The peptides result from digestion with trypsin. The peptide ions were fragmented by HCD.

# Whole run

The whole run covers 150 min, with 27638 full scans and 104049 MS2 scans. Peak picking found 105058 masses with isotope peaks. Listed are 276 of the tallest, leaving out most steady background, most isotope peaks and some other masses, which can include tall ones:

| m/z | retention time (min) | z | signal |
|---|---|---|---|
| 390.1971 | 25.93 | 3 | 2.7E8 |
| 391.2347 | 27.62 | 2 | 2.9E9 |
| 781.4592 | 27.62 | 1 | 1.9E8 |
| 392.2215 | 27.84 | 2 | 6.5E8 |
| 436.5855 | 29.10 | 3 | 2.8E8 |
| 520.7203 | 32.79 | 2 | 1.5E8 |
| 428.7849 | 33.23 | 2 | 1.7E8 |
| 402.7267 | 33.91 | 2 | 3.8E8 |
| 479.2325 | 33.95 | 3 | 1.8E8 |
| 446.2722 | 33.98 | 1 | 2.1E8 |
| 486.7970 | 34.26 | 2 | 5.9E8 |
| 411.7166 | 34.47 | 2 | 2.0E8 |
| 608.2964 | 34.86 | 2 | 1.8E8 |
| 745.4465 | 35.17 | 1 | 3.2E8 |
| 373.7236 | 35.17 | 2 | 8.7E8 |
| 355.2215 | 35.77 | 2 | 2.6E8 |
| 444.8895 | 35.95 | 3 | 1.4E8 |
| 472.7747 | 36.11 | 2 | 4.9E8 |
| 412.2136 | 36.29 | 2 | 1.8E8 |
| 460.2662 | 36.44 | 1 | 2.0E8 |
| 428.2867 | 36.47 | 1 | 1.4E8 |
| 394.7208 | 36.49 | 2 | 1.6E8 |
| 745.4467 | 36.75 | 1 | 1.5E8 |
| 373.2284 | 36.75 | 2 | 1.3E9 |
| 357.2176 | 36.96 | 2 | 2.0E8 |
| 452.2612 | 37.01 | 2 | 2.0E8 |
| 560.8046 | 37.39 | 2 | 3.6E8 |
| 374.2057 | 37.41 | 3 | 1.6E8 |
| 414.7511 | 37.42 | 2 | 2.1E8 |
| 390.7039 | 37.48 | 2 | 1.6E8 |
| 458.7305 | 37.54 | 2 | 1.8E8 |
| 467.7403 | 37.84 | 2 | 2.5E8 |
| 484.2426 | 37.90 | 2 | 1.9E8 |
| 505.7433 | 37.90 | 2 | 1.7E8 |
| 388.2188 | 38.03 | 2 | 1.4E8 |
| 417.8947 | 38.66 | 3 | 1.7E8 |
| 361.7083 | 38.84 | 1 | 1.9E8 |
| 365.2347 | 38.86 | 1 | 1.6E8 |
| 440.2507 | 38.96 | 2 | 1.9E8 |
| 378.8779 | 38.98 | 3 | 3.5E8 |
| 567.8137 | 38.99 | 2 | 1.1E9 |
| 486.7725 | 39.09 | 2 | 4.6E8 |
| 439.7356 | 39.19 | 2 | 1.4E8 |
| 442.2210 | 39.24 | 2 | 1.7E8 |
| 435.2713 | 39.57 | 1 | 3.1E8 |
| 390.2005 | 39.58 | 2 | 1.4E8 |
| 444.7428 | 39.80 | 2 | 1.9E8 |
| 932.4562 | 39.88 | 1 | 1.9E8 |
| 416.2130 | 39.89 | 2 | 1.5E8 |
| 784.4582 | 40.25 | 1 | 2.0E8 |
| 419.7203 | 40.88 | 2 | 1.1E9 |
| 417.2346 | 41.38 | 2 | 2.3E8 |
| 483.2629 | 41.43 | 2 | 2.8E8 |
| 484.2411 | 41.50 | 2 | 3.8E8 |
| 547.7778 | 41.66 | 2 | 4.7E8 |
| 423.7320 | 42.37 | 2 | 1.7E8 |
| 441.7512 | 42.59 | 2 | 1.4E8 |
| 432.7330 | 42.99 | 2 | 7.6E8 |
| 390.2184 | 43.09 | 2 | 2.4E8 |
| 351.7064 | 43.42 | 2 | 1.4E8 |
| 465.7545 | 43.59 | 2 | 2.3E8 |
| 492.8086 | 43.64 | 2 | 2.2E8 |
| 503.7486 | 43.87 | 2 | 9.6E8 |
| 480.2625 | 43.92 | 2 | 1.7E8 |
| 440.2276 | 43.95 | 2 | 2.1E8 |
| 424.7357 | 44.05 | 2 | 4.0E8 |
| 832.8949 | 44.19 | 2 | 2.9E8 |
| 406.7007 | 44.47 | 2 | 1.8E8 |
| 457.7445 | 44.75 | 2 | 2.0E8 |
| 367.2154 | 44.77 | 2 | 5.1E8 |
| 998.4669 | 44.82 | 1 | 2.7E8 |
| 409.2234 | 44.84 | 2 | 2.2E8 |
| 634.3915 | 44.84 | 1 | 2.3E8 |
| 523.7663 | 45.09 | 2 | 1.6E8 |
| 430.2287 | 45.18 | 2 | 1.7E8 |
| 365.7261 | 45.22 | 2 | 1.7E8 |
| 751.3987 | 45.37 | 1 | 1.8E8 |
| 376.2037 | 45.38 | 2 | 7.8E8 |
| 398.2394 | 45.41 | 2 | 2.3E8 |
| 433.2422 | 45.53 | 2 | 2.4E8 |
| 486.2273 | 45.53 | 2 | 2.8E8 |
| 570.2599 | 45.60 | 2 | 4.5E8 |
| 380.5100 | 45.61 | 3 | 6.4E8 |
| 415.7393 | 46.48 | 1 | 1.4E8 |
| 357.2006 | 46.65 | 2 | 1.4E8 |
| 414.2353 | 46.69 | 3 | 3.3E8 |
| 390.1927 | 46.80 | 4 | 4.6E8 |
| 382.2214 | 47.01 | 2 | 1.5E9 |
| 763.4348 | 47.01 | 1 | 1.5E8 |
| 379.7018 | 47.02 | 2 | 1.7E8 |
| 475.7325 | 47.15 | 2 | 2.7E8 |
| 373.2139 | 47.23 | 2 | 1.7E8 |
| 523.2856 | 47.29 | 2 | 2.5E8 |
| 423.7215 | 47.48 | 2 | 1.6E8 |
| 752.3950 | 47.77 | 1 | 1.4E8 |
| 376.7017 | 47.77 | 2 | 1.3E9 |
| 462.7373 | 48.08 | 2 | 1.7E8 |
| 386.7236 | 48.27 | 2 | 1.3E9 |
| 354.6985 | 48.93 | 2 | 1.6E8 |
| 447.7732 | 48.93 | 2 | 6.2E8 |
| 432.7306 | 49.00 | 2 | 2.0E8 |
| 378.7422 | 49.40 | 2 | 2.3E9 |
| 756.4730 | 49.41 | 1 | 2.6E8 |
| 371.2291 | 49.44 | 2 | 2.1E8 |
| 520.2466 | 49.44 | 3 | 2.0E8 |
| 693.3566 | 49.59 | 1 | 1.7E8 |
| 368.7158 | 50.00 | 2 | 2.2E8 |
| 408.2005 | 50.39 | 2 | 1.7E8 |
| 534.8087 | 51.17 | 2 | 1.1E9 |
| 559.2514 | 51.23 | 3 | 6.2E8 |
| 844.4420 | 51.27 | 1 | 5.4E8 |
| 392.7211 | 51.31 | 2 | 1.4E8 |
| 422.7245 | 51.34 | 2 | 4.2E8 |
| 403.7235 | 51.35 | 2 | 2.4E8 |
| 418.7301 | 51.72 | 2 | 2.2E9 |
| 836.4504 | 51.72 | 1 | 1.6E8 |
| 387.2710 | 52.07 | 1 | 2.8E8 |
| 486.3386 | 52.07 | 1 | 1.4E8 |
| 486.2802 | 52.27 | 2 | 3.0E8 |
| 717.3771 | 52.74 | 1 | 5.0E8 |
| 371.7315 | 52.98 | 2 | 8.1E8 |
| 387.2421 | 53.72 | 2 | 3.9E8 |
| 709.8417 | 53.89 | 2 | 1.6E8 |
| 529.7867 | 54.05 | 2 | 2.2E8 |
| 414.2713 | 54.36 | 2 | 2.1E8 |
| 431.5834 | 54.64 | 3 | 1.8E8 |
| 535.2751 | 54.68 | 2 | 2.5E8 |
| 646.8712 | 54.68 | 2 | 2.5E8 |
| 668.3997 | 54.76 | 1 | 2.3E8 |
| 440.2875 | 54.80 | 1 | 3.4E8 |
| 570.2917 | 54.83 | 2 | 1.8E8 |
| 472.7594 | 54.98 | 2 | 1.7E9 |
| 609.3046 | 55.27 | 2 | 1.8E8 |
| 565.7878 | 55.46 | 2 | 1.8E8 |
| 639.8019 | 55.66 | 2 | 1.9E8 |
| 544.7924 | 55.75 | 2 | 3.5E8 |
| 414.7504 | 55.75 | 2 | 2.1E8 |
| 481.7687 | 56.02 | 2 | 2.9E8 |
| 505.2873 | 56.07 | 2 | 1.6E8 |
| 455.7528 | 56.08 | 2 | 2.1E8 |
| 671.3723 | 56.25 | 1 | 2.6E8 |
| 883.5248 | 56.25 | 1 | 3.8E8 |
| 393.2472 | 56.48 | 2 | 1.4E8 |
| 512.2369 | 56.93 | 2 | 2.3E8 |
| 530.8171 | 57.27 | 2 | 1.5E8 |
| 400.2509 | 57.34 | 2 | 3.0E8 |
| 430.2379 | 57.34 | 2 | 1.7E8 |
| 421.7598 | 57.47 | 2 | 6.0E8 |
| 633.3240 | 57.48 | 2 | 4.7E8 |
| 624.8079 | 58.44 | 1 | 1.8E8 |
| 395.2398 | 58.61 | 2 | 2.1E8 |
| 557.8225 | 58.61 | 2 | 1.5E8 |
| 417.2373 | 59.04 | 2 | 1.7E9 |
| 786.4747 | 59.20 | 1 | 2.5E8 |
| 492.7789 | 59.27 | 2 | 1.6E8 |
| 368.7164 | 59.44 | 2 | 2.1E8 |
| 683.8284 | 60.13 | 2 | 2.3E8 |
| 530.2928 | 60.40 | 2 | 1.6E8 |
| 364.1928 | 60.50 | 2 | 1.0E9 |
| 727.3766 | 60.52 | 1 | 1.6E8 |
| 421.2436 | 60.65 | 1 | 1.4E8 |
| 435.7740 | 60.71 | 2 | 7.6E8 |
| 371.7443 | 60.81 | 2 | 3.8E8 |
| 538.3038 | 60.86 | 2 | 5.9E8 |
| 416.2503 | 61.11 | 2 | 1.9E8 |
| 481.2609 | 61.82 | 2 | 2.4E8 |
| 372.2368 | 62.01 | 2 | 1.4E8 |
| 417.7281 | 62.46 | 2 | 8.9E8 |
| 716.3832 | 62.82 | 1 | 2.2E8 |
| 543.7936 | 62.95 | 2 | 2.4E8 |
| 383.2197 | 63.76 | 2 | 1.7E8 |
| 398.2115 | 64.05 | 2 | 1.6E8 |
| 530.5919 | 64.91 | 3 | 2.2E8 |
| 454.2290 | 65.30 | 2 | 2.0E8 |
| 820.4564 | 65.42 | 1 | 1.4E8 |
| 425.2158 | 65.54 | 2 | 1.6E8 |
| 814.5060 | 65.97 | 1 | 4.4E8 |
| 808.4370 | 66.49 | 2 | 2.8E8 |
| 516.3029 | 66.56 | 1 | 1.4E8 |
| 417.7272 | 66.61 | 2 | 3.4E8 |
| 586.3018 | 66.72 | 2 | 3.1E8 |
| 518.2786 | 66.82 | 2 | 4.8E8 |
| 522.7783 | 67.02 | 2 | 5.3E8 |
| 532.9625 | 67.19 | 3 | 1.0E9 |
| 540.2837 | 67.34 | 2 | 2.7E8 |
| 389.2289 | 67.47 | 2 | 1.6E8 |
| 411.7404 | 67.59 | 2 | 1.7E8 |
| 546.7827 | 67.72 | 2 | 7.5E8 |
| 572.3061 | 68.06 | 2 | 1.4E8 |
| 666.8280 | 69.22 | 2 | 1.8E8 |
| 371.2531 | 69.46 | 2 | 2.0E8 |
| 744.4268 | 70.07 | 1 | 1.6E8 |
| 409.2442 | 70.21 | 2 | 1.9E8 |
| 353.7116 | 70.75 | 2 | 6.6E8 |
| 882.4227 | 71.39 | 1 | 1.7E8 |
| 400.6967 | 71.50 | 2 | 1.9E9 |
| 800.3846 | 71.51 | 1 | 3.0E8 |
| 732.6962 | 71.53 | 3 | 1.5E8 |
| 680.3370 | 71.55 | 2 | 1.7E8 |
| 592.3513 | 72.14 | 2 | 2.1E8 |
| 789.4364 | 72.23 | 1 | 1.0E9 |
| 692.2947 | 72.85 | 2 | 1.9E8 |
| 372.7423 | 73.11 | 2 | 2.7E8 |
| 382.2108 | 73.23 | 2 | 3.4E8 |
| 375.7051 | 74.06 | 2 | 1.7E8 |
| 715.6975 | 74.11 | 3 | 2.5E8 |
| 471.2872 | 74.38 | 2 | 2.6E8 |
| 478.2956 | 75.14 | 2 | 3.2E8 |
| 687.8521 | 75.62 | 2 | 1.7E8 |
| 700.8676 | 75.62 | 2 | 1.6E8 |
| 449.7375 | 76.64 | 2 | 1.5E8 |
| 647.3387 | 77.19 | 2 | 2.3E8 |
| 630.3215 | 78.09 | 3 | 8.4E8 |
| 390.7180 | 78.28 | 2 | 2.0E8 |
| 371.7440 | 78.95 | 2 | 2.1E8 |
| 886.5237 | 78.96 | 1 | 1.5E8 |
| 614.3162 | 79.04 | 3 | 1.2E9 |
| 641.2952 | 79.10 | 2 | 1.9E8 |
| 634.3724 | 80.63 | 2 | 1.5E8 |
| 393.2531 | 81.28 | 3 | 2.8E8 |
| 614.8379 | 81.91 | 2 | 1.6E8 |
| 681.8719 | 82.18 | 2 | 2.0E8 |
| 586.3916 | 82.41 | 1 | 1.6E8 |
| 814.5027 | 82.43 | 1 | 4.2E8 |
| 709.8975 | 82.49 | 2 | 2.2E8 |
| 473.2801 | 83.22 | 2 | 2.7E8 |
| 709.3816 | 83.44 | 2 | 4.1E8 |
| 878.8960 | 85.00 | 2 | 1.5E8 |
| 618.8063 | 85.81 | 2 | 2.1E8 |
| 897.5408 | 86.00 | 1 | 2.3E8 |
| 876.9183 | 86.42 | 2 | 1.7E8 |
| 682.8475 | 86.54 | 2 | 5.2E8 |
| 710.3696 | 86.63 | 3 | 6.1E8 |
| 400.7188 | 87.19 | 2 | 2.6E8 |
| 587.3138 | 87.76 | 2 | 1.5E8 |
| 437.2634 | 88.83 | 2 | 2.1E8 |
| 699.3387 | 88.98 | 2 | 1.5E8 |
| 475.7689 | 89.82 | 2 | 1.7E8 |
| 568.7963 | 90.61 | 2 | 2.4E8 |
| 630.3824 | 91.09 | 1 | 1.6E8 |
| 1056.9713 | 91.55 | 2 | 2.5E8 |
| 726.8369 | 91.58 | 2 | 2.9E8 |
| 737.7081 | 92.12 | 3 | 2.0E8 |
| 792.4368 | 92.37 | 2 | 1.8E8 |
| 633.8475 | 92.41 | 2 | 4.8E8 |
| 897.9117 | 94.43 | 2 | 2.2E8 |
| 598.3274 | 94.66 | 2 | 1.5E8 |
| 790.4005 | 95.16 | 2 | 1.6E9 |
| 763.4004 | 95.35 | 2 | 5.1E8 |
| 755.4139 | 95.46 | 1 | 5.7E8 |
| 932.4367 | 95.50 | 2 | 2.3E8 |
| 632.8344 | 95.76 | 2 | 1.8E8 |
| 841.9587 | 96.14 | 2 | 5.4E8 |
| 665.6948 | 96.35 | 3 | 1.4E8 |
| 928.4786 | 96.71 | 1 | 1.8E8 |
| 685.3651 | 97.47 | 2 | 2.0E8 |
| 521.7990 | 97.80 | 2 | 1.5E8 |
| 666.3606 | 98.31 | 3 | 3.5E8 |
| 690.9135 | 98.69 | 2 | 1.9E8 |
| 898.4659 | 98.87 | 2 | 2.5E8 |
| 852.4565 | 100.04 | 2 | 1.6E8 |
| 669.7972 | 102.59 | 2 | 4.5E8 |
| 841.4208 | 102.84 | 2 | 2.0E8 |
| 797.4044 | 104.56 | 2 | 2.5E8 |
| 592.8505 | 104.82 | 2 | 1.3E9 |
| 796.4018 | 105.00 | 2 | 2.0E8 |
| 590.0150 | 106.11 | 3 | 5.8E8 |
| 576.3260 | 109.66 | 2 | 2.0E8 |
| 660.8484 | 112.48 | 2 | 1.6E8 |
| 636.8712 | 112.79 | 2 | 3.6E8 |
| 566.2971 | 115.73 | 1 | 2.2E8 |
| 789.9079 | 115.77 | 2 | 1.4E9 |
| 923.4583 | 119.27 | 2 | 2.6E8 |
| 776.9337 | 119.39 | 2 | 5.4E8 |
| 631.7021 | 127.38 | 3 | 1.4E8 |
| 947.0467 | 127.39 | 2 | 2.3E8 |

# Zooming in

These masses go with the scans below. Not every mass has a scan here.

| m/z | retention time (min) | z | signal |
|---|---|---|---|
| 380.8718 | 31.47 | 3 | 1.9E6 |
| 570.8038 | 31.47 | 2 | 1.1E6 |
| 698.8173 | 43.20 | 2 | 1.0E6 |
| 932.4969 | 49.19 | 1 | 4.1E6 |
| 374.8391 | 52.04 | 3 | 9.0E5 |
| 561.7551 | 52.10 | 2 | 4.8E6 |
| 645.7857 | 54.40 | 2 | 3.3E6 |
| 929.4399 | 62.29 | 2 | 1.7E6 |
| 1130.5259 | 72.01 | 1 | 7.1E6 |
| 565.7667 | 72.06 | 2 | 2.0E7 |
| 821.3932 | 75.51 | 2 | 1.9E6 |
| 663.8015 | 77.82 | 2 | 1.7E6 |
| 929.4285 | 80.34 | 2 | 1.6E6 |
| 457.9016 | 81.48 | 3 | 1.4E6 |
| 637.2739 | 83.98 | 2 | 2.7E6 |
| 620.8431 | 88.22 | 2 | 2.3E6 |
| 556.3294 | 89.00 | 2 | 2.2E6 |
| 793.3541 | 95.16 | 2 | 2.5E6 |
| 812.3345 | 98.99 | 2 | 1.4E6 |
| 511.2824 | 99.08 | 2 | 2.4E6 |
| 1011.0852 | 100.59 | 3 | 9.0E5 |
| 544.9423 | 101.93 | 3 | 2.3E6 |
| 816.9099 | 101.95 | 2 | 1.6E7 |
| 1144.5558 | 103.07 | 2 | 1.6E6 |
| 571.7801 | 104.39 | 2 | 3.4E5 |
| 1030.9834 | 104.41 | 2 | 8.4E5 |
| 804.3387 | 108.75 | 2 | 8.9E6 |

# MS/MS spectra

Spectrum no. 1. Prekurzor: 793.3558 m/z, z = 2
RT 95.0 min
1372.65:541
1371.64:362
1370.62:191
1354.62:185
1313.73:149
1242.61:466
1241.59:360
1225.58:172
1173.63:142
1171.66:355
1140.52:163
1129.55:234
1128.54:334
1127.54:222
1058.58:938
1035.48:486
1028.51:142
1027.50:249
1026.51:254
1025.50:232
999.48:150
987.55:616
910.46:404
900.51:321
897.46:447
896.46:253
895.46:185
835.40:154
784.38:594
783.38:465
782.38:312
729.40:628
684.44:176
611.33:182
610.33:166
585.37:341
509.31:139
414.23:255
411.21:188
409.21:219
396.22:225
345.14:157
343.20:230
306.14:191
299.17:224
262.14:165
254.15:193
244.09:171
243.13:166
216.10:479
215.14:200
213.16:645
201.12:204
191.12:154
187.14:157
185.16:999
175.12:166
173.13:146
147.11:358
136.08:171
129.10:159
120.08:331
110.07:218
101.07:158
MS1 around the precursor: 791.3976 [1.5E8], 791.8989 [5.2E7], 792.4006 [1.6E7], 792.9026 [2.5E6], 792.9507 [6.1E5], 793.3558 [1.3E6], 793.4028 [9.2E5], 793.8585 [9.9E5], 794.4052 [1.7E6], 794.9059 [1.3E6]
Assigned peaks: 147.11 = y_1; 910.46 = y_7; 1025.50 = y_8; 1140.52 = y_9; 1370.62 = y_11; 216.10 = b_2; 345.14 = b_3; 129.10 = y_1-18; 120.08 = F immonium; 136.08 = Y immonium
Candidates:
1. TNETDDPFENYLK: near certain, 99%
Probable second peptide in the scan: ATVAAIASSEVPTVIR/2 at m/z 792.95, with 175.12 = y_1; 414.23 = b_5; 585.37 = y_5; 684.44 = y_6; 900.51 = y_8; 987.55 = y_9; 1058.58 = y_10; 1171.66 = y_11; 1313.73 = y_13

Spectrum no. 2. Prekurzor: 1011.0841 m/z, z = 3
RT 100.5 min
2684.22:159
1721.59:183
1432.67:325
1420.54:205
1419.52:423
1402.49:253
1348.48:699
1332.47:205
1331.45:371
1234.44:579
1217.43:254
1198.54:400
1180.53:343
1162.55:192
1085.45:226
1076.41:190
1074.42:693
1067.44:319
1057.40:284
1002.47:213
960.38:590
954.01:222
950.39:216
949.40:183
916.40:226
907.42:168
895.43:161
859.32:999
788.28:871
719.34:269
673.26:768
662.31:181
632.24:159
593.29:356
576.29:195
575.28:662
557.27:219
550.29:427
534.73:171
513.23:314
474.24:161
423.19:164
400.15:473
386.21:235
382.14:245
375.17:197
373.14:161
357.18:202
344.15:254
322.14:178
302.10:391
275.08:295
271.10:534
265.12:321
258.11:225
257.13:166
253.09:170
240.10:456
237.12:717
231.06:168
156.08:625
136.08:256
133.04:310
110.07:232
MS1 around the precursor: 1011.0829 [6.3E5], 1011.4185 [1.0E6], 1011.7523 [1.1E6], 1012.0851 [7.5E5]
Assigned peaks: 156.08 = y_1; 271.10 = y_2; 400.15 = y_3; 513.23 = y_4; 673.26 = y_5; 788.28 = y_6; 859.32 = y_7; 960.38 = y_8; 1074.42 = y_9; 1234.44 = y_10; 1348.48 = y_11; 1419.52 = y_12; 265.12 = b_2; 322.14 = b_3; 423.19 = b_4; 593.29 = b_6; 1085.45 = b_11; 1198.54 = b_12; 253.09 = y_2-18; 382.14 = y_3-18; 1057.40 = y_9-17; 1217.43 = y_10-17; 1331.45 = y_11-17; 1402.49 = y_12-17; 575.28 = b_6-18; 662.31 = b_7-18; 719.34 = b_8-18; 907.42 = b_10-18; 1067.44 = b_11-18; 1180.53 = b_12-18; 237.12 = a_2; 231.06 = int(DD); 257.13 = int(AAN); 258.11 = int(DAA); 275.08 = int(NC[Carbamidomethyl]); 302.10 = int(DDA); 344.15 = int(IDD); 373.14 = int(DDAA); 375.17 = int(TC[Carbamidomethyl]L); 110.07 = H immonium; 133.04 = C(cam) immonium; 136.08 = Y immonium
Candidates:
1. TYGTGISGSTC[Carbamidomethyl]LIDDAANC[Carbamidomethyl]NTADC[Carbamidomethyl]LEDH: near certain, 99%

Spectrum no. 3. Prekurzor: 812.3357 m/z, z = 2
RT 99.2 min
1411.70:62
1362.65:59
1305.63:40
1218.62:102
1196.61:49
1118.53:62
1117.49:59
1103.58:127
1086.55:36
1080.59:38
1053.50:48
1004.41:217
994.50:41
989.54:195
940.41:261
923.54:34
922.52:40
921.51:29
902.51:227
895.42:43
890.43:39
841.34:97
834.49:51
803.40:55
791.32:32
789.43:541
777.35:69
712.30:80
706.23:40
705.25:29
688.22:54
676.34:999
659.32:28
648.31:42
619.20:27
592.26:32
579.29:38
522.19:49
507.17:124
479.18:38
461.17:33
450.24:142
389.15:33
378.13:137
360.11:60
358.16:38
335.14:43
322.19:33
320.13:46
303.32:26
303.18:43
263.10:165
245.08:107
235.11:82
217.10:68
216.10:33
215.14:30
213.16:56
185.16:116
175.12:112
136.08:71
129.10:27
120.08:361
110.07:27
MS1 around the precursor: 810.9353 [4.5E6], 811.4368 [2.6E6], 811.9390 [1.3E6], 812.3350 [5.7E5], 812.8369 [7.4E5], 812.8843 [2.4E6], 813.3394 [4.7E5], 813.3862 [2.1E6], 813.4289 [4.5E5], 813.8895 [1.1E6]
Assigned peaks: 175.12 = y_1; 712.30 = y_5; 841.34 = y_6; 1004.41 = y_7; 1117.49 = y_8; 263.10 = b_2; 378.13 = b_3; 507.17 = b_4; 648.31 = y_5-64; 777.35 = y_6-64; 940.41 = y_7-64; 1053.50 = y_8-64; 235.11 = a_2; 358.16 = int(DEI); 120.08 = F immonium; 136.08 = Y immonium
Candidates:
1. FDDEIYENFM[Oxidation]ER: near certain, 99%
Probable second peptide in the scan: FDGSDNSILPEGAFR/2 at m/z 812.88, with 320.13 = b_3; 322.19 = y_2; 450.24 = y_4; 522.19 = b_5; 579.29 = y_5; 676.34 = y_6; 789.43 = y_7; 902.51 = y_8; 989.54 = y_9; 1103.58 = y_10; 1305.63 = y_12

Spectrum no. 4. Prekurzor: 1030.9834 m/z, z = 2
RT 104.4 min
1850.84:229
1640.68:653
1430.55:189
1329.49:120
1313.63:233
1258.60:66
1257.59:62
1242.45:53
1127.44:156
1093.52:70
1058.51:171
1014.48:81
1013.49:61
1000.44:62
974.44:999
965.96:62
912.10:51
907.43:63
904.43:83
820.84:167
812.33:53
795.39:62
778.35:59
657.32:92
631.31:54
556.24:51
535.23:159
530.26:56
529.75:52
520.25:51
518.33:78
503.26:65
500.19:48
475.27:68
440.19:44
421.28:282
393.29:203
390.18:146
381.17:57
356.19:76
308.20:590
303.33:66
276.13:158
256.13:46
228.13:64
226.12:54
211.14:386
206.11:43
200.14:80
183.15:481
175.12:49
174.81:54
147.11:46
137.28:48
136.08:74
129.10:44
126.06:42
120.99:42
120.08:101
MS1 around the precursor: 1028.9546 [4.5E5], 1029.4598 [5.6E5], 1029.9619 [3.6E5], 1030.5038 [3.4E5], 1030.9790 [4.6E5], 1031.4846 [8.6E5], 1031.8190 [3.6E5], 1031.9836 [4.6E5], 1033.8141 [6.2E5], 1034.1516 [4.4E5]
Assigned peaks: 175.12 = y_1; 535.23 = y_4; 1127.44 = y_9; 1242.45 = y_10; 1329.49 = y_11; 1430.55 = y_12; 1640.68 = y_14; 820.84 = y_14^2; 1850.84 = y_16; 974.44 = y_17^2; 211.14 = b_2; 308.20 = b_3; 421.28 = b_4; 518.33 = b_5; 812.33 = y_14-17^2; 183.15 = a_2; 393.29 = a_4; 120.08 = F immonium
Candidates:
1. LPPLPLTSDSNEFDEC[Carbamidomethyl]AR: near certain, 99%

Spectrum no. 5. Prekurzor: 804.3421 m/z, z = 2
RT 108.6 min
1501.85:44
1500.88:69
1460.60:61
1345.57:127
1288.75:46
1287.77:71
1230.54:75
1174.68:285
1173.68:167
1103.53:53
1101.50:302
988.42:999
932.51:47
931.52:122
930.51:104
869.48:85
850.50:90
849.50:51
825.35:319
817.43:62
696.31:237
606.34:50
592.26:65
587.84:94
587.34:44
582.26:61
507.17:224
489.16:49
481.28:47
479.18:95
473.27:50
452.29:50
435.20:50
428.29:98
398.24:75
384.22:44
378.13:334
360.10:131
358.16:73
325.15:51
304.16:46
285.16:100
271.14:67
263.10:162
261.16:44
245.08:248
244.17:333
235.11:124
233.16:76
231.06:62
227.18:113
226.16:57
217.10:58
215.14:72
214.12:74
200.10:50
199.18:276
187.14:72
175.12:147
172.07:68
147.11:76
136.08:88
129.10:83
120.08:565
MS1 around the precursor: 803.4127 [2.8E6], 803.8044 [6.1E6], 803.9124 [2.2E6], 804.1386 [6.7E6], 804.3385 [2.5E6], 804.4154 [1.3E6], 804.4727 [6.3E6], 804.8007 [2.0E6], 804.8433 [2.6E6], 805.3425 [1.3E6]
Compared with scan 3, the neutral mass is about 15.99 Da lighter. Recurring here: scan 3's b_2, b_3, b_4 and y_1. Moved by the same mass: that scan's y_5 to 696.31, y_6 to 825.35, y_7 to 988.42, y_8 to 1101.50.
Assigned peaks: 175.12 = y_1; 304.16 = y_2; 435.20 = y_3; 696.31 = y_5; 825.35 = y_6; 988.42 = y_7; 1101.50 = y_8; 1230.54 = y_9; 1345.57 = y_10; 1460.60 = y_11; 263.10 = b_2; 378.13 = b_3; 507.17 = b_4; 489.16 = b_4-18; 235.11 = a_2; 479.18 = a_4; 231.06 = int(DD); 245.08 = int(DE); 358.16 = int(DEI); 360.10 = int(DDE); 120.08 = F immonium; 136.08 = Y immonium
Candidates:
1. FDDEIYENFMER: near certain, 99%

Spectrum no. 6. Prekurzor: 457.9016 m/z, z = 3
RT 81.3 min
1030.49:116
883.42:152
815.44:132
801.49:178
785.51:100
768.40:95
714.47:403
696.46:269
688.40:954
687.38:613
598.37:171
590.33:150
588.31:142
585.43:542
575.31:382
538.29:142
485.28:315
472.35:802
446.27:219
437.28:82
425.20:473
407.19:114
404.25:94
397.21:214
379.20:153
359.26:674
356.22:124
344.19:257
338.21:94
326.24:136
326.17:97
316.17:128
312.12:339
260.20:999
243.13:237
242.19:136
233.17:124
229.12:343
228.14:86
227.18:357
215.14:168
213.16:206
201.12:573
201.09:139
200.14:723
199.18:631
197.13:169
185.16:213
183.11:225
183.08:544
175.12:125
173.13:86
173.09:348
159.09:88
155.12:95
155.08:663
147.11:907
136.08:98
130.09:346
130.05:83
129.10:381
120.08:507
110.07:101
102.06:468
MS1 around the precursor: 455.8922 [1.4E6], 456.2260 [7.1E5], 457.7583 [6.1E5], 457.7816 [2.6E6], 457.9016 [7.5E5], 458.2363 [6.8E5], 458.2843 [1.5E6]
Assigned peaks: 147.11 = y_1; 260.20 = y_2; 768.40 = y_7; 883.42 = y_8; 1030.49 = y_9; 229.12 = b_2; 129.10 = y_1-18; 130.09 = y_1-17; 242.19 = y_2-18; 201.12 = a_2; 110.07 = H immonium; 120.08 = F immonium
Candidates:
1. LDIFDDNAAHLK: near certain, 99%

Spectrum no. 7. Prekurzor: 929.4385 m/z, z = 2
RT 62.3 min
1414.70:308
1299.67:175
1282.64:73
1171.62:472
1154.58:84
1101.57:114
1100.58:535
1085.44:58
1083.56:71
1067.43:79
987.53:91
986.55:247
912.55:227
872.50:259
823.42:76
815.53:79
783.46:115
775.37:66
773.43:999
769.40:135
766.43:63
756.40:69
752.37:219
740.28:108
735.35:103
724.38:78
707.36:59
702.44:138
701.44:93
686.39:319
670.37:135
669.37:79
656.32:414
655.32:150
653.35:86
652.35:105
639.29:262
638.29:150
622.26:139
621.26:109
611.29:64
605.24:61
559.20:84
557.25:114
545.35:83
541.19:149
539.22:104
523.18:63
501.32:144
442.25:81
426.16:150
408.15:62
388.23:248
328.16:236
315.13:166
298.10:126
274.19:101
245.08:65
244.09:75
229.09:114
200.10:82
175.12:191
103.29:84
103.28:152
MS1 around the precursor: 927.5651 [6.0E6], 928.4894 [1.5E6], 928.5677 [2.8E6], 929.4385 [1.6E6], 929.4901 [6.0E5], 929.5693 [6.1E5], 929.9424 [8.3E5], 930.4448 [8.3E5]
Assigned peaks: 175.12 = y_1; 274.19 = y_2; 388.23 = y_3; 501.32 = y_4; 686.39 = y_6; 773.43 = y_7; 872.50 = y_8; 986.55 = y_9; 1100.58 = y_10; 1171.62 = y_11; 1299.67 = y_12; 1414.70 = y_13; 245.08 = b_2; 559.20 = b_5; 1085.44 = b_10; 669.37 = y_6-17; 756.40 = y_7-17; 1083.56 = y_10-17; 1154.58 = y_11-17; 1282.64 = y_12-17; 298.10 = b_3-18; 426.16 = b_4-18; 541.19 = b_5-18; 740.28 = b_7-18; 1067.43 = b_10-18; 200.10 = int(AQ); 229.09 = int(NN); 244.09 = int(QD); 315.13 = int(DAQ); 328.16 = int(NNV)
Candidates:
1. EDAQDQANNVSGQINVR: near certain, 99%

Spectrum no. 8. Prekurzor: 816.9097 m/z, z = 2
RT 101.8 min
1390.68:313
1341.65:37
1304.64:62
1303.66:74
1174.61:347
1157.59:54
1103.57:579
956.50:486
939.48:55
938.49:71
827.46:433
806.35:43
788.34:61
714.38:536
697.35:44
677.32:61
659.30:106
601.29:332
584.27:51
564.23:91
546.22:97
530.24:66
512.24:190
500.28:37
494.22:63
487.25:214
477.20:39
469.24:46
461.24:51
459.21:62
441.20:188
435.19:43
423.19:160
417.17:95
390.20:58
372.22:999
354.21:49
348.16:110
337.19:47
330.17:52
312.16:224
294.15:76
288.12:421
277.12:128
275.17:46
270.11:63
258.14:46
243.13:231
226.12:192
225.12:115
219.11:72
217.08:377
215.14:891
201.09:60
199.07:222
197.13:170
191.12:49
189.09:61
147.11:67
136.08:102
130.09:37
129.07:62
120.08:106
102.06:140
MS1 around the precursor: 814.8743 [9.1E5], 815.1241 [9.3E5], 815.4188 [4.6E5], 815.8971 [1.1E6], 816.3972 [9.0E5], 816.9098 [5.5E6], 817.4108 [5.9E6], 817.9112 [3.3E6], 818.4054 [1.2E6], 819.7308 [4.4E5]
Assigned peaks: 147.11 = y_1; 275.17 = y_2; 372.22 = y_3; 487.25 = y_4; 601.29 = y_5; 714.38 = y_6; 827.46 = y_7; 956.50 = y_8; 1103.57 = y_9; 1174.61 = y_10; 1303.66 = y_11; 1390.68 = y_12; 243.13 = b_2; 330.17 = b_3; 459.21 = b_4; 530.24 = b_5; 677.32 = b_6; 806.35 = b_7; 130.09 = y_1-17; 258.14 = y_2-17; 354.21 = y_3-18; 469.24 = y_4-18; 584.27 = y_5-17; 697.35 = y_6-17; 938.49 = y_8-18; 939.48 = y_8-17; 1157.59 = y_10-17; 225.12 = b_2-18; 312.16 = b_3-18; 441.20 = b_4-18; 512.24 = b_5-18; 659.30 = b_6-18; 788.34 = b_7-18; 102.06 = a_1; 215.14 = a_2; 189.09 = int(SE-28); 191.12 = int(AF-28); 199.07 = int(SE-18); 201.09 = int(EA); 217.08 = int(SE); 219.11 = int(AF); 226.12 = int(PQ); 270.11 = int(SEA-18); 277.12 = int(FE); 288.12 = int(SEA); 348.16 = int(EAF); 390.20 = int(FEI); 435.19 = int(SEAF); 461.24 = int(AFEI); 477.20 = int(EAFE); 120.08 = F immonium
Candidates:
1. EISEAFEILNDPQK: near certain, 99%

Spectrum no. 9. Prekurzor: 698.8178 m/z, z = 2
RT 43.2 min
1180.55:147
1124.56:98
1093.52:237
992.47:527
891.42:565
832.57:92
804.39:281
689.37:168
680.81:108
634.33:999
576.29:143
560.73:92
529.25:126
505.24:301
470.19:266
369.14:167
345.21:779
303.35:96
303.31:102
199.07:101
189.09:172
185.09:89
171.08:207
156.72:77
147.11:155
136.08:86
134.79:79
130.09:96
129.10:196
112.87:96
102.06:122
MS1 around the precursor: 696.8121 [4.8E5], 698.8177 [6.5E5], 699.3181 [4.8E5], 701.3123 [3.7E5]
Assigned peaks: 147.11 = y_1; 345.21 = y_3; 505.24 = y_4; 576.29 = y_5; 689.37 = y_6; 804.39 = y_7; 891.42 = y_8; 992.47 = y_9; 1093.52 = y_10; 1180.55 = y_11; 129.10 = y_1-18; 130.09 = y_1-17; 199.07 = b_2-18; 102.06 = a_1; 189.09 = a_2
Candidates:
1. ESSTTSDLAC[Carbamidomethyl]PTK: near certain, 99%

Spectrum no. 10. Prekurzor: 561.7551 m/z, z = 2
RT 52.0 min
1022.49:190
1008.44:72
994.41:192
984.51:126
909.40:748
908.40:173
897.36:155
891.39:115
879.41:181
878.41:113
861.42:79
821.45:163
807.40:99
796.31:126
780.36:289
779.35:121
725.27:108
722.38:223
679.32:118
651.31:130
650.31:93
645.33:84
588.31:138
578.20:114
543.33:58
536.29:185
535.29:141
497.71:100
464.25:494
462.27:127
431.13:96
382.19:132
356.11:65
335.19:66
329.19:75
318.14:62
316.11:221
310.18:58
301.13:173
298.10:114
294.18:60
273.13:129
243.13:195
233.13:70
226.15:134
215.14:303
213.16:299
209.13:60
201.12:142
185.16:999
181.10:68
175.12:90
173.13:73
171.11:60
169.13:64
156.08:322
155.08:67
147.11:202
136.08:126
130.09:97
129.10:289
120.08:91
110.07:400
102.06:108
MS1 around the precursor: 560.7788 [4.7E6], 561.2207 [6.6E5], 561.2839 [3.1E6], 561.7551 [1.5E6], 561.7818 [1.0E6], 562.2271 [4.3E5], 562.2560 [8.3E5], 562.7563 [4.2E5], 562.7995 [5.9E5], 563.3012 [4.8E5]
Assigned peaks: 156.08 = y_1; 316.11 = y_2; 431.13 = y_3; 578.20 = y_4; 725.27 = y_5; 796.31 = y_6; 897.36 = y_7; 994.41 = y_8; 497.71 = y_8^2; 226.15 = b_2; 807.40 = b_7; 298.10 = y_2-18; 209.13 = b_2-17; 310.18 = b_3-17; 110.07 = H immonium; 120.08 = F immonium
Candidates:
1. KPTAFFDC[Carbamidomethyl]H: near certain, 99%

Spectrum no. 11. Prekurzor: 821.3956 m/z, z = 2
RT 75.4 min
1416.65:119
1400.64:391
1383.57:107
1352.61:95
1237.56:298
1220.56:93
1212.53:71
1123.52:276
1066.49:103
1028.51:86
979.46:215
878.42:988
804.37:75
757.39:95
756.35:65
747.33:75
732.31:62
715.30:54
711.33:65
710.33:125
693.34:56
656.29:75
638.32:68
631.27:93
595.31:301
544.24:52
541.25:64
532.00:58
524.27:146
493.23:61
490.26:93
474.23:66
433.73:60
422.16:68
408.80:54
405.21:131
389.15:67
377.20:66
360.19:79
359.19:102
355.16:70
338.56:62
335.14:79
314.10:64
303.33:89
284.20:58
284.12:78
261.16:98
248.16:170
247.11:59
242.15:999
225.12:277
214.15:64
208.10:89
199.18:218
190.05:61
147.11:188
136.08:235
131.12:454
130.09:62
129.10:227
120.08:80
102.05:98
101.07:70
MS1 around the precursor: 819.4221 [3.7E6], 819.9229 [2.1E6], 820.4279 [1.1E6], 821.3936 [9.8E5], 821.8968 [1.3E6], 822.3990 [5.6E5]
Assigned peaks: 147.11 = y_1; 248.16 = y_2; 377.20 = y_3; 524.27 = y_4; 595.31 = y_5; 710.33 = y_6; 878.42 = y_8; 979.46 = y_9; 1066.49 = y_10; 1123.52 = y_11; 1237.56 = y_12; 1400.64 = y_13; 242.15 = b_2; 405.21 = b_3; 129.10 = y_1-18; 130.09 = y_1-17; 359.19 = y_3-18; 1220.56 = y_12-17; 756.35 = y_14-17^2; 225.12 = b_2-17; 747.33 = b_7-17; 214.15 = a_2; 284.12 = int(PAD); 335.14 = int(YNG); 355.16 = int(PADA); 631.27 = int(PADAFE); 101.07 = Q immonium; 102.05 = E immonium; 120.08 = F immonium; 136.08 = Y immonium
Candidates:
1. LQYNGSTPADAFETK: near certain, 99%

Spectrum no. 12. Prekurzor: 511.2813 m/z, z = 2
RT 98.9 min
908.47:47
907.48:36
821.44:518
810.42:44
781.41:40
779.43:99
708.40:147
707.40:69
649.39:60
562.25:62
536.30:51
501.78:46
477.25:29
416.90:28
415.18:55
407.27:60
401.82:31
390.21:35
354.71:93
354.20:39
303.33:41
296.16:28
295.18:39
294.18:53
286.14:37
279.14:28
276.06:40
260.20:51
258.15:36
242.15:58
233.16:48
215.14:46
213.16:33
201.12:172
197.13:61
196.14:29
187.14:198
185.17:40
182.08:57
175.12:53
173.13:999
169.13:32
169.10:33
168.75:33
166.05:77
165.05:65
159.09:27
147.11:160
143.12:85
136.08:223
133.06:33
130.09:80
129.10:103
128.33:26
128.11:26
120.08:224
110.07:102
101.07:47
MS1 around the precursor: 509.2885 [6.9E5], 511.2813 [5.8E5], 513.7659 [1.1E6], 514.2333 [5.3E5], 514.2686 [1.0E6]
Assigned peaks: 147.11 = y_1; 260.20 = y_2; 407.27 = y_3; 536.30 = y_4; 649.39 = y_5; 821.44 = y_7; 201.12 = b_2; 258.15 = b_3; 129.10 = y_1-18; 130.09 = y_1-17; 173.13 = a_2; 286.14 = int(IGD); 415.18 = int(GDLE); 120.08 = F immonium
Candidates:
1. SIGDLEFLK: near certain, 99%

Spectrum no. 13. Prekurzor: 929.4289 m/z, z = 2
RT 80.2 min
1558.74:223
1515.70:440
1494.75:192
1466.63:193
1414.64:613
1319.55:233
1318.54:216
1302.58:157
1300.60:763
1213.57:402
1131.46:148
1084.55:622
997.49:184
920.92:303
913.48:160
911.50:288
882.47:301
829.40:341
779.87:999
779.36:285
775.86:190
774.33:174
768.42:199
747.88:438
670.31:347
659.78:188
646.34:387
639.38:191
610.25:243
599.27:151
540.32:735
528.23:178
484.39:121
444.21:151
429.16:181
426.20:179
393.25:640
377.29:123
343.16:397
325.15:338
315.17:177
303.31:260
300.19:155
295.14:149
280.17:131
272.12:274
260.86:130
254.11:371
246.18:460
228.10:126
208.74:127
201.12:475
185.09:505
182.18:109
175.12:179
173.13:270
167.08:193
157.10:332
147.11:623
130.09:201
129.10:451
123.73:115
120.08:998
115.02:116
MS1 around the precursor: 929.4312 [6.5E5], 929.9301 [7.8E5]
Assigned peaks: 147.11 = y_1; 246.18 = y_2; 393.25 = y_3; 540.32 = y_4; 639.38 = y_5; 768.42 = y_6; 882.47 = y_7; 997.49 = y_8; 1213.57 = y_10; 1300.60 = y_11; 1414.64 = y_12; 1515.70 = y_13; 185.09 = b_2; 272.12 = b_3; 343.16 = b_4; 444.21 = b_5; 774.33 = b_8; 1318.54 = b_13; 129.10 = y_1-18; 130.09 = y_1-17; 167.08 = b_2-18; 254.11 = b_3-18; 325.15 = b_4-18; 426.20 = b_5-18; 157.10 = a_2; 315.17 = a_4; 920.92 = prec-17^2; 295.14 = int(FF); 120.08 = F immonium
Candidates:
1. PSSATNSESDNEVFFVK: near certain, 99%

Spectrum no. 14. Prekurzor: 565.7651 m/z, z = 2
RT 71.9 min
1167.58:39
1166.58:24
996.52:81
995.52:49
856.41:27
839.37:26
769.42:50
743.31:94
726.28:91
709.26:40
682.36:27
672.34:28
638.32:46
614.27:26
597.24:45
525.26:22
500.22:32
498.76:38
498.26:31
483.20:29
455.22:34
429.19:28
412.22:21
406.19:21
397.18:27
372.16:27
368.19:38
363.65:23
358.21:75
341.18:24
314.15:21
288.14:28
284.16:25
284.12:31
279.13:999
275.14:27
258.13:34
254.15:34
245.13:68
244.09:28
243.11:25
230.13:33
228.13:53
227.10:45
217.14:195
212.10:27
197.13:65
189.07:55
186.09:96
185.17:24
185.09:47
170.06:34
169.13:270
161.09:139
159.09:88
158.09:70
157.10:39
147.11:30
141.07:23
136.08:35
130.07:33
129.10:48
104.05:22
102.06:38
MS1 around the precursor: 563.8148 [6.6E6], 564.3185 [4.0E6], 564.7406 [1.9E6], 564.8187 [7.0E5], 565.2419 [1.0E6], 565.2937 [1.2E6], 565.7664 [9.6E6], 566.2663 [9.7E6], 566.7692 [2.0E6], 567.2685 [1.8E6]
Assigned peaks: 161.09 = y_2; 275.14 = y_3; 258.13 = b_2; 429.19 = b_4; 500.22 = b_5; 614.27 = b_6; 743.31 = b_7; 856.41 = b_8; 483.20 = b_5-17; 597.24 = b_6-17; 726.28 = b_7-17; 839.37 = b_8-17; 230.13 = a_2; 102.06 = E immonium; 159.09 = W immonium
Candidates:
1. WAGNANELNAA: near certain, 99%

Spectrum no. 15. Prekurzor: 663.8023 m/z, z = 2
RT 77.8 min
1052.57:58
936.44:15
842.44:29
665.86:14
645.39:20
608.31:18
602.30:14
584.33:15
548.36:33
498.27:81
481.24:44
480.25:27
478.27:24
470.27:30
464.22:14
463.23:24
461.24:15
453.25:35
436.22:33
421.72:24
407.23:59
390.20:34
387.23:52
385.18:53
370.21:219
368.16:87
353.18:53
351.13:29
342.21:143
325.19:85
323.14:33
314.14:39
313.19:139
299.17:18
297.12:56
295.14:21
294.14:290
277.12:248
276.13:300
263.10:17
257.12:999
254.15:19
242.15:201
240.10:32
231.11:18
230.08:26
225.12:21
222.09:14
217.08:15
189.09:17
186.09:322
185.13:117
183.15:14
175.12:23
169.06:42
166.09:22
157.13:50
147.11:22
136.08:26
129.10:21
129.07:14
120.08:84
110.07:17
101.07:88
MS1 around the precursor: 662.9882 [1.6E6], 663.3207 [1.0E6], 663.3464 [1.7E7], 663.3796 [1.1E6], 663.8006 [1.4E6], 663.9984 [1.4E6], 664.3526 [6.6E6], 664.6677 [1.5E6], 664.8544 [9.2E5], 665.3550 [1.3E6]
Assigned peaks: 147.11 = y_1; 608.31 = y_5; 936.44 = y_8; 263.10 = b_2; 129.10 = y_1-18; 101.07 = Q immonium; 120.08 = F immonium
Candidates:
1. FDQNDVANEFK: very likely, 90%

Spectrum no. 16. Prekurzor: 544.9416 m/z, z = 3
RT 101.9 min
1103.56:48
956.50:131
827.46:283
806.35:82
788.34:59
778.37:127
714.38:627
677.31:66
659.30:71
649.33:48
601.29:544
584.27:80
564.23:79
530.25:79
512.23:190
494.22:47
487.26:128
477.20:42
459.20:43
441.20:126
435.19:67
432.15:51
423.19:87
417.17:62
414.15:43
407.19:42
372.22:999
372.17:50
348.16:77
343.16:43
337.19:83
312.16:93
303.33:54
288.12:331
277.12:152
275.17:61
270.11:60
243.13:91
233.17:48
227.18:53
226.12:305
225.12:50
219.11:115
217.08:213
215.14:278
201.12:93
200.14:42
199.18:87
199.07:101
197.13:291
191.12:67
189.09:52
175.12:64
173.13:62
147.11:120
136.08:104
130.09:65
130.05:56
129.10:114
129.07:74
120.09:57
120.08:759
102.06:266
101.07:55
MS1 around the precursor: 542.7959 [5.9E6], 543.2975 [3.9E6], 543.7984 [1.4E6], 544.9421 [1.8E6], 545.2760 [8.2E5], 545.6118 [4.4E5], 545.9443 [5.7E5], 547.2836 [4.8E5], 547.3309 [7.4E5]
Same neutral mass as scan 8, at another charge and at about the same time. The peaks in common include scan 8's y_2, y_3, y_4, y_5, y_6, y_7, y_8 and y_9.
Assigned peaks: 147.11 = y_1; 275.17 = y_2; 372.22 = y_3; 487.26 = y_4; 601.29 = y_5; 714.38 = y_6; 827.46 = y_7; 956.50 = y_8; 1103.56 = y_9; 243.13 = b_2; 459.20 = b_4; 530.25 = b_5; 677.31 = b_6; 806.35 = b_7; 129.10 = y_1-18; 130.09 = y_1-17; 584.27 = y_5-17; 225.12 = b_2-18; 312.16 = b_3-18; 441.20 = b_4-18; 512.23 = b_5-18; 659.30 = b_6-18; 788.34 = b_7-18; 102.06 = a_1; 215.14 = a_2; 173.13 = int(IS-28); 189.09 = int(SE-28); 191.12 = int(AF-28); 199.07 = int(SE-18); 199.18 = int(IL-28); 201.12 = int(IS); 217.08 = int(SE); 219.11 = int(AF); 226.12 = int(PQ); 227.18 = int(IL); 270.11 = int(SEA-18); 277.12 = int(FE); 288.12 = int(SEA); 343.16 = int(LND); 348.16 = int(EAF); 435.19 = int(SEAF); 477.20 = int(EAFE); 101.07 = Q immonium; 120.08 = F immonium
Candidates:
1. EISEAFEILNDPQK: near certain, 99%

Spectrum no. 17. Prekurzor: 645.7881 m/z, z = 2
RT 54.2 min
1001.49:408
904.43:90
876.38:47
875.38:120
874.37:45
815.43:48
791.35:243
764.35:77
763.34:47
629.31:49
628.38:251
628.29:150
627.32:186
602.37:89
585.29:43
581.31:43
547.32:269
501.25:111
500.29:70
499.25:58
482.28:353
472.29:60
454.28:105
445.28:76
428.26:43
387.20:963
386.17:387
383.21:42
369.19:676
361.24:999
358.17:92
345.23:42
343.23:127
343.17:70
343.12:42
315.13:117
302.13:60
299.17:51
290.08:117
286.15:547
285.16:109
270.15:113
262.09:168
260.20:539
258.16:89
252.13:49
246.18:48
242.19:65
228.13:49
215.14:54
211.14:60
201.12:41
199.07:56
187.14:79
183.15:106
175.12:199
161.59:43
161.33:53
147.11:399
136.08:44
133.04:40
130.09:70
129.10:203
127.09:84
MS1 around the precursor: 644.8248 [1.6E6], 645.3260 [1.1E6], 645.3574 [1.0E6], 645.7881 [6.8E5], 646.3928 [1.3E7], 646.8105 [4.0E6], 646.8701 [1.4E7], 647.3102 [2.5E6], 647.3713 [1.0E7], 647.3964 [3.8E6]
Assigned peaks: 175.12 = y_1; 345.23 = y_3; 791.35 = y_7; 904.43 = y_8; 1001.49 = y_9; 501.25 = y_9^2; 290.08 = b_2; 133.04 = a_1; 262.09 = a_2
Candidates:
1. C[Carbamidomethyl]EPLSEDDVAR: very likely, 90%

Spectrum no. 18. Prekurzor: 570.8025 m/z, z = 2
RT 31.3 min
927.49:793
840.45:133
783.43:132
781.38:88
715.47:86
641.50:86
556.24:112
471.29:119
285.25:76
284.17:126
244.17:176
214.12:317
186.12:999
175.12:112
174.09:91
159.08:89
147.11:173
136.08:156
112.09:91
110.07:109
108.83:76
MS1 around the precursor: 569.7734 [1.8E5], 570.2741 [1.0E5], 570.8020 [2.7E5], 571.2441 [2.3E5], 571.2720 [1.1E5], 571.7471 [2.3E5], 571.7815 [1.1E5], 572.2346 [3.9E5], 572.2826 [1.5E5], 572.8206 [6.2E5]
Assigned peaks: 147.11 = y_1; 284.17 = y_2; 783.43 = y_7; 840.45 = y_8; 927.49 = y_9; 214.12 = b_2; 186.12 = a_2; 110.07 = H immonium
Candidates:
1. NVSGPSTTLHK: very likely, 90%

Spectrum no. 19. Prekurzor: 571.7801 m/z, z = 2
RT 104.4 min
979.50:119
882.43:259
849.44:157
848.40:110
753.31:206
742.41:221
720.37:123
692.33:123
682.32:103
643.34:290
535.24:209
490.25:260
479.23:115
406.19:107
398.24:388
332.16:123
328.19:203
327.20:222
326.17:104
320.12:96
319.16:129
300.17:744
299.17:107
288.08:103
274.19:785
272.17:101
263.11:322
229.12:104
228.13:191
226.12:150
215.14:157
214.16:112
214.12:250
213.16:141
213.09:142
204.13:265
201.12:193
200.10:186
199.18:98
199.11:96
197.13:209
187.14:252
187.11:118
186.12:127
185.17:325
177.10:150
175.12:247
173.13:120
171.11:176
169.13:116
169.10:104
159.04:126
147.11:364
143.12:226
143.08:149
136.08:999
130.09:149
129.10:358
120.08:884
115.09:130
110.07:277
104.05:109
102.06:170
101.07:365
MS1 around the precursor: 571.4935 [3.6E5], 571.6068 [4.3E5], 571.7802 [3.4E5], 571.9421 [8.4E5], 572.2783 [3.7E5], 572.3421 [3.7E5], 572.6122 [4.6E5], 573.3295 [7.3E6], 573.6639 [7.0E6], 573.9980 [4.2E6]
Assigned peaks: 147.11 = y_1; 535.24 = y_4; 682.32 = y_5; 882.43 = y_7; 979.50 = y_8; 490.25 = y_8^2; 129.10 = y_1-18; 130.09 = y_1-17; 120.08 = F immonium; 136.08 = Y immonium
Candidates:
1. YPSLFSWDK: near certain, 98%

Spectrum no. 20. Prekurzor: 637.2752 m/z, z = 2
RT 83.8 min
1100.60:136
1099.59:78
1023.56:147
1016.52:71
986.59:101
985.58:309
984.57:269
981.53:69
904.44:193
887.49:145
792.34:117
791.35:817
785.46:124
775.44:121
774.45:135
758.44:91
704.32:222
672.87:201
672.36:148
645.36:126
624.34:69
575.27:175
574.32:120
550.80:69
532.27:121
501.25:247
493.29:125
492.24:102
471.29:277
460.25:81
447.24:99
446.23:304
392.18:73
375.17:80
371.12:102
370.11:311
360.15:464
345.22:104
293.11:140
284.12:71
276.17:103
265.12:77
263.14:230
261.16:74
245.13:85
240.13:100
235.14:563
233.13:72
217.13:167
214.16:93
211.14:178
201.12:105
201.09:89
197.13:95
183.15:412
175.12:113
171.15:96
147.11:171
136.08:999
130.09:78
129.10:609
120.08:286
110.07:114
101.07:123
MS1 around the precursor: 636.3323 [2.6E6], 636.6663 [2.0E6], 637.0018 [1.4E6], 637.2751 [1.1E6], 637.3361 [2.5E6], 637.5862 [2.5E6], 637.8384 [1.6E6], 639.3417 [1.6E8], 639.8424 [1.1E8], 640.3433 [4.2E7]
Relative to scan 17, the neutral mass is about 17.03 Da lighter. Shared peaks include scan 17's y_1, y_3, y_7, y_8 and y_9^2.
Assigned peaks: 175.12 = y_1; 345.22 = y_3; 460.25 = y_4; 704.32 = y_6; 791.35 = y_7; 904.44 = y_8; 501.25 = y_9^2; 370.11 = b_3; 492.24 = y_9-18^2
Candidates:
1. C[Pyro-carbamidomethyl]EPLSEDDVAR: likely, 75%

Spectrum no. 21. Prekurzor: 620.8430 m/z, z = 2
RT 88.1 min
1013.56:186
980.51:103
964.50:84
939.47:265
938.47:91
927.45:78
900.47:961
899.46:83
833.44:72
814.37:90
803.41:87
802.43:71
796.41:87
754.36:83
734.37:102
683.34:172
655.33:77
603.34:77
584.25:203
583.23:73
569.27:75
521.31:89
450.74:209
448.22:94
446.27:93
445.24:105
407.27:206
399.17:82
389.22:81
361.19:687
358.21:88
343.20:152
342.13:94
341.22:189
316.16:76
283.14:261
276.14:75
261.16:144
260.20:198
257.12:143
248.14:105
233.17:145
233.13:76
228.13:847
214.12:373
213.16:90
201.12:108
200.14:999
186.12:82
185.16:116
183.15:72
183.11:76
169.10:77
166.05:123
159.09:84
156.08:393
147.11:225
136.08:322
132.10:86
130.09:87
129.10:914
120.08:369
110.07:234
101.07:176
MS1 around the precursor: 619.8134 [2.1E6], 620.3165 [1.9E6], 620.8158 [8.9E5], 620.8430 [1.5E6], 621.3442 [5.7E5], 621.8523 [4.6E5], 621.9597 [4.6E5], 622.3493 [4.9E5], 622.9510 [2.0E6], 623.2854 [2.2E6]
Assigned peaks: 147.11 = y_1; 803.41 = y_7; 900.47 = y_8; 450.74 = y_8^2; 1013.56 = y_9; 228.13 = b_2; 341.22 = b_3; 129.10 = y_1-18; 130.09 = y_1-17; 201.12 = y_2-17; 200.14 = a_2; 342.13 = int(PED); 584.25 = int(PEDLE)
Candidates:
1. NIIPEDLEVAK: near certain, 99%

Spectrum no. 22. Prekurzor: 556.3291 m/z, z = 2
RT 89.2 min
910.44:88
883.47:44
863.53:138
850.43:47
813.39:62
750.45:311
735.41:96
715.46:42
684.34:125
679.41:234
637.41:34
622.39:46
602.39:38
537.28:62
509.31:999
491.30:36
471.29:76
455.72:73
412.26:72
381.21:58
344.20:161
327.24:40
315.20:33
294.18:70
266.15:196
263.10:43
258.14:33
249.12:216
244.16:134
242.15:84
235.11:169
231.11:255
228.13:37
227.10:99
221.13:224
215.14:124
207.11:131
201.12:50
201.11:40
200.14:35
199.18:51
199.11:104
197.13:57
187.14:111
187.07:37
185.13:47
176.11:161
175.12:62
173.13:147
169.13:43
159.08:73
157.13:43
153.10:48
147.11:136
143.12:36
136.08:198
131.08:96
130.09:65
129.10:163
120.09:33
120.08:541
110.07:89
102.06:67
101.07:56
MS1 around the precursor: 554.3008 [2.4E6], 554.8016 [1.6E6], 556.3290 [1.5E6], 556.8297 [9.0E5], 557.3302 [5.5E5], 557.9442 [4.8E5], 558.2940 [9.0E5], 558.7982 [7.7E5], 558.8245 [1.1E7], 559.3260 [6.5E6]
Assigned peaks: 147.11 = y_1; 244.16 = y_2; 315.20 = y_3; 412.26 = y_4; 509.31 = y_5; 622.39 = y_6; 679.41 = y_7; 750.45 = y_8; 863.53 = y_9; 249.12 = b_2; 129.10 = y_1-18; 130.09 = y_1-17; 231.11 = b_2-18; 344.20 = b_3-18; 221.13 = a_2; 157.13 = int(LA-28); 185.13 = int(LA); 187.14 = int(TL-28); 197.13 = int(TL-18); 215.14 = int(TL); 242.15 = int(LAG); 266.15 = int(PPA); 120.08 = F immonium
Candidates:
1. FTLAGIPPAPK: near certain, 99%

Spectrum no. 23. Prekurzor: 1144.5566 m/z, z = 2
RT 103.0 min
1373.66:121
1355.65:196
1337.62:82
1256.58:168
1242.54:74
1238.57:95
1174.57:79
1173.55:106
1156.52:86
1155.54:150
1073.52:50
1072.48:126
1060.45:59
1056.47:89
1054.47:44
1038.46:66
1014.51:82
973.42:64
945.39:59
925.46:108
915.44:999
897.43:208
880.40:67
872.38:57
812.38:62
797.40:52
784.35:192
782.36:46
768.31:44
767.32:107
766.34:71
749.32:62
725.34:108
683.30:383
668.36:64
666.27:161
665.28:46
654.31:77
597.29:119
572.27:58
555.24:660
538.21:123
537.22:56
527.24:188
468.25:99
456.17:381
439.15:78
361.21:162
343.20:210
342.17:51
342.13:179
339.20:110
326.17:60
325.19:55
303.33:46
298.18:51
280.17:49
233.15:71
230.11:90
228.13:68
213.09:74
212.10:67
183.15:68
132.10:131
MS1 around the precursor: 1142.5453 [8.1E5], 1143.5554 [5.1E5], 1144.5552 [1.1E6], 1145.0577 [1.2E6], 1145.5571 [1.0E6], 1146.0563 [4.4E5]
Assigned peaks: none
Candidates: no peptide assigned

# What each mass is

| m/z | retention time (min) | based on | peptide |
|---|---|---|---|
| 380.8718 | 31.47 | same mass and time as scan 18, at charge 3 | NVSGPSTTLHK |
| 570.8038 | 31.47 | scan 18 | NVSGPSTTLHK |
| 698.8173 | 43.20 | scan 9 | ESSTTSDLAC[Carbamidomethyl]PTK |
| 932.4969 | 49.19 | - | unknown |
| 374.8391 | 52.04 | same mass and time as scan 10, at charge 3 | KPTAFFDC[Carbamidomethyl]H |
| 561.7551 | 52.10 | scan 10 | KPTAFFDC[Carbamidomethyl]H |
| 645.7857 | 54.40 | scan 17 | C[Carbamidomethyl]EPLSEDDVAR |
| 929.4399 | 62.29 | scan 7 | EDAQDQANNVSGQINVR |
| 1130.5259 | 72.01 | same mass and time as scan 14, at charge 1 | WAGNANELNAA |
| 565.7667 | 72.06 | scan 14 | WAGNANELNAA |
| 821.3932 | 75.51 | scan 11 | LQYNGSTPADAFETK |
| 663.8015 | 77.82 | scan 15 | FDQNDVANEFK |
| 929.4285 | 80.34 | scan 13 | PSSATNSESDNEVFFVK |
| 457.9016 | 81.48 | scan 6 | LDIFDDNAAHLK |
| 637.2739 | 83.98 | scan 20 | C[Pyro-carbamidomethyl]EPLSEDDVAR (uncertain) |
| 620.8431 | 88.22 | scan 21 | NIIPEDLEVAK |
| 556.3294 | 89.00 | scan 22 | FTLAGIPPAPK |
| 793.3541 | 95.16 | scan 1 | TNETDDPFENYLK |
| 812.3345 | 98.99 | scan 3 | FDDEIYENFM[Oxidation]ER |
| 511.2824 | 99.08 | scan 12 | SIGDLEFLK |
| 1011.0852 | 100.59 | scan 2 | TYGTGISGSTC[Carbamidomethyl]LIDDAANC[Carbamidomethyl]NTADC[Carbamidomethyl]LEDH |
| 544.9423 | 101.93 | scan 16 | EISEAFEILNDPQK |
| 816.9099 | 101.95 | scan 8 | EISEAFEILNDPQK |
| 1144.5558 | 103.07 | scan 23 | unknown |
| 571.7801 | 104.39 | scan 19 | YPSLFSWDK |
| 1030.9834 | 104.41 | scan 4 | LPPLPLTSDSNEFDEC[Carbamidomethyl]AR |
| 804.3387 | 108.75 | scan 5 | FDDEIYENFMER |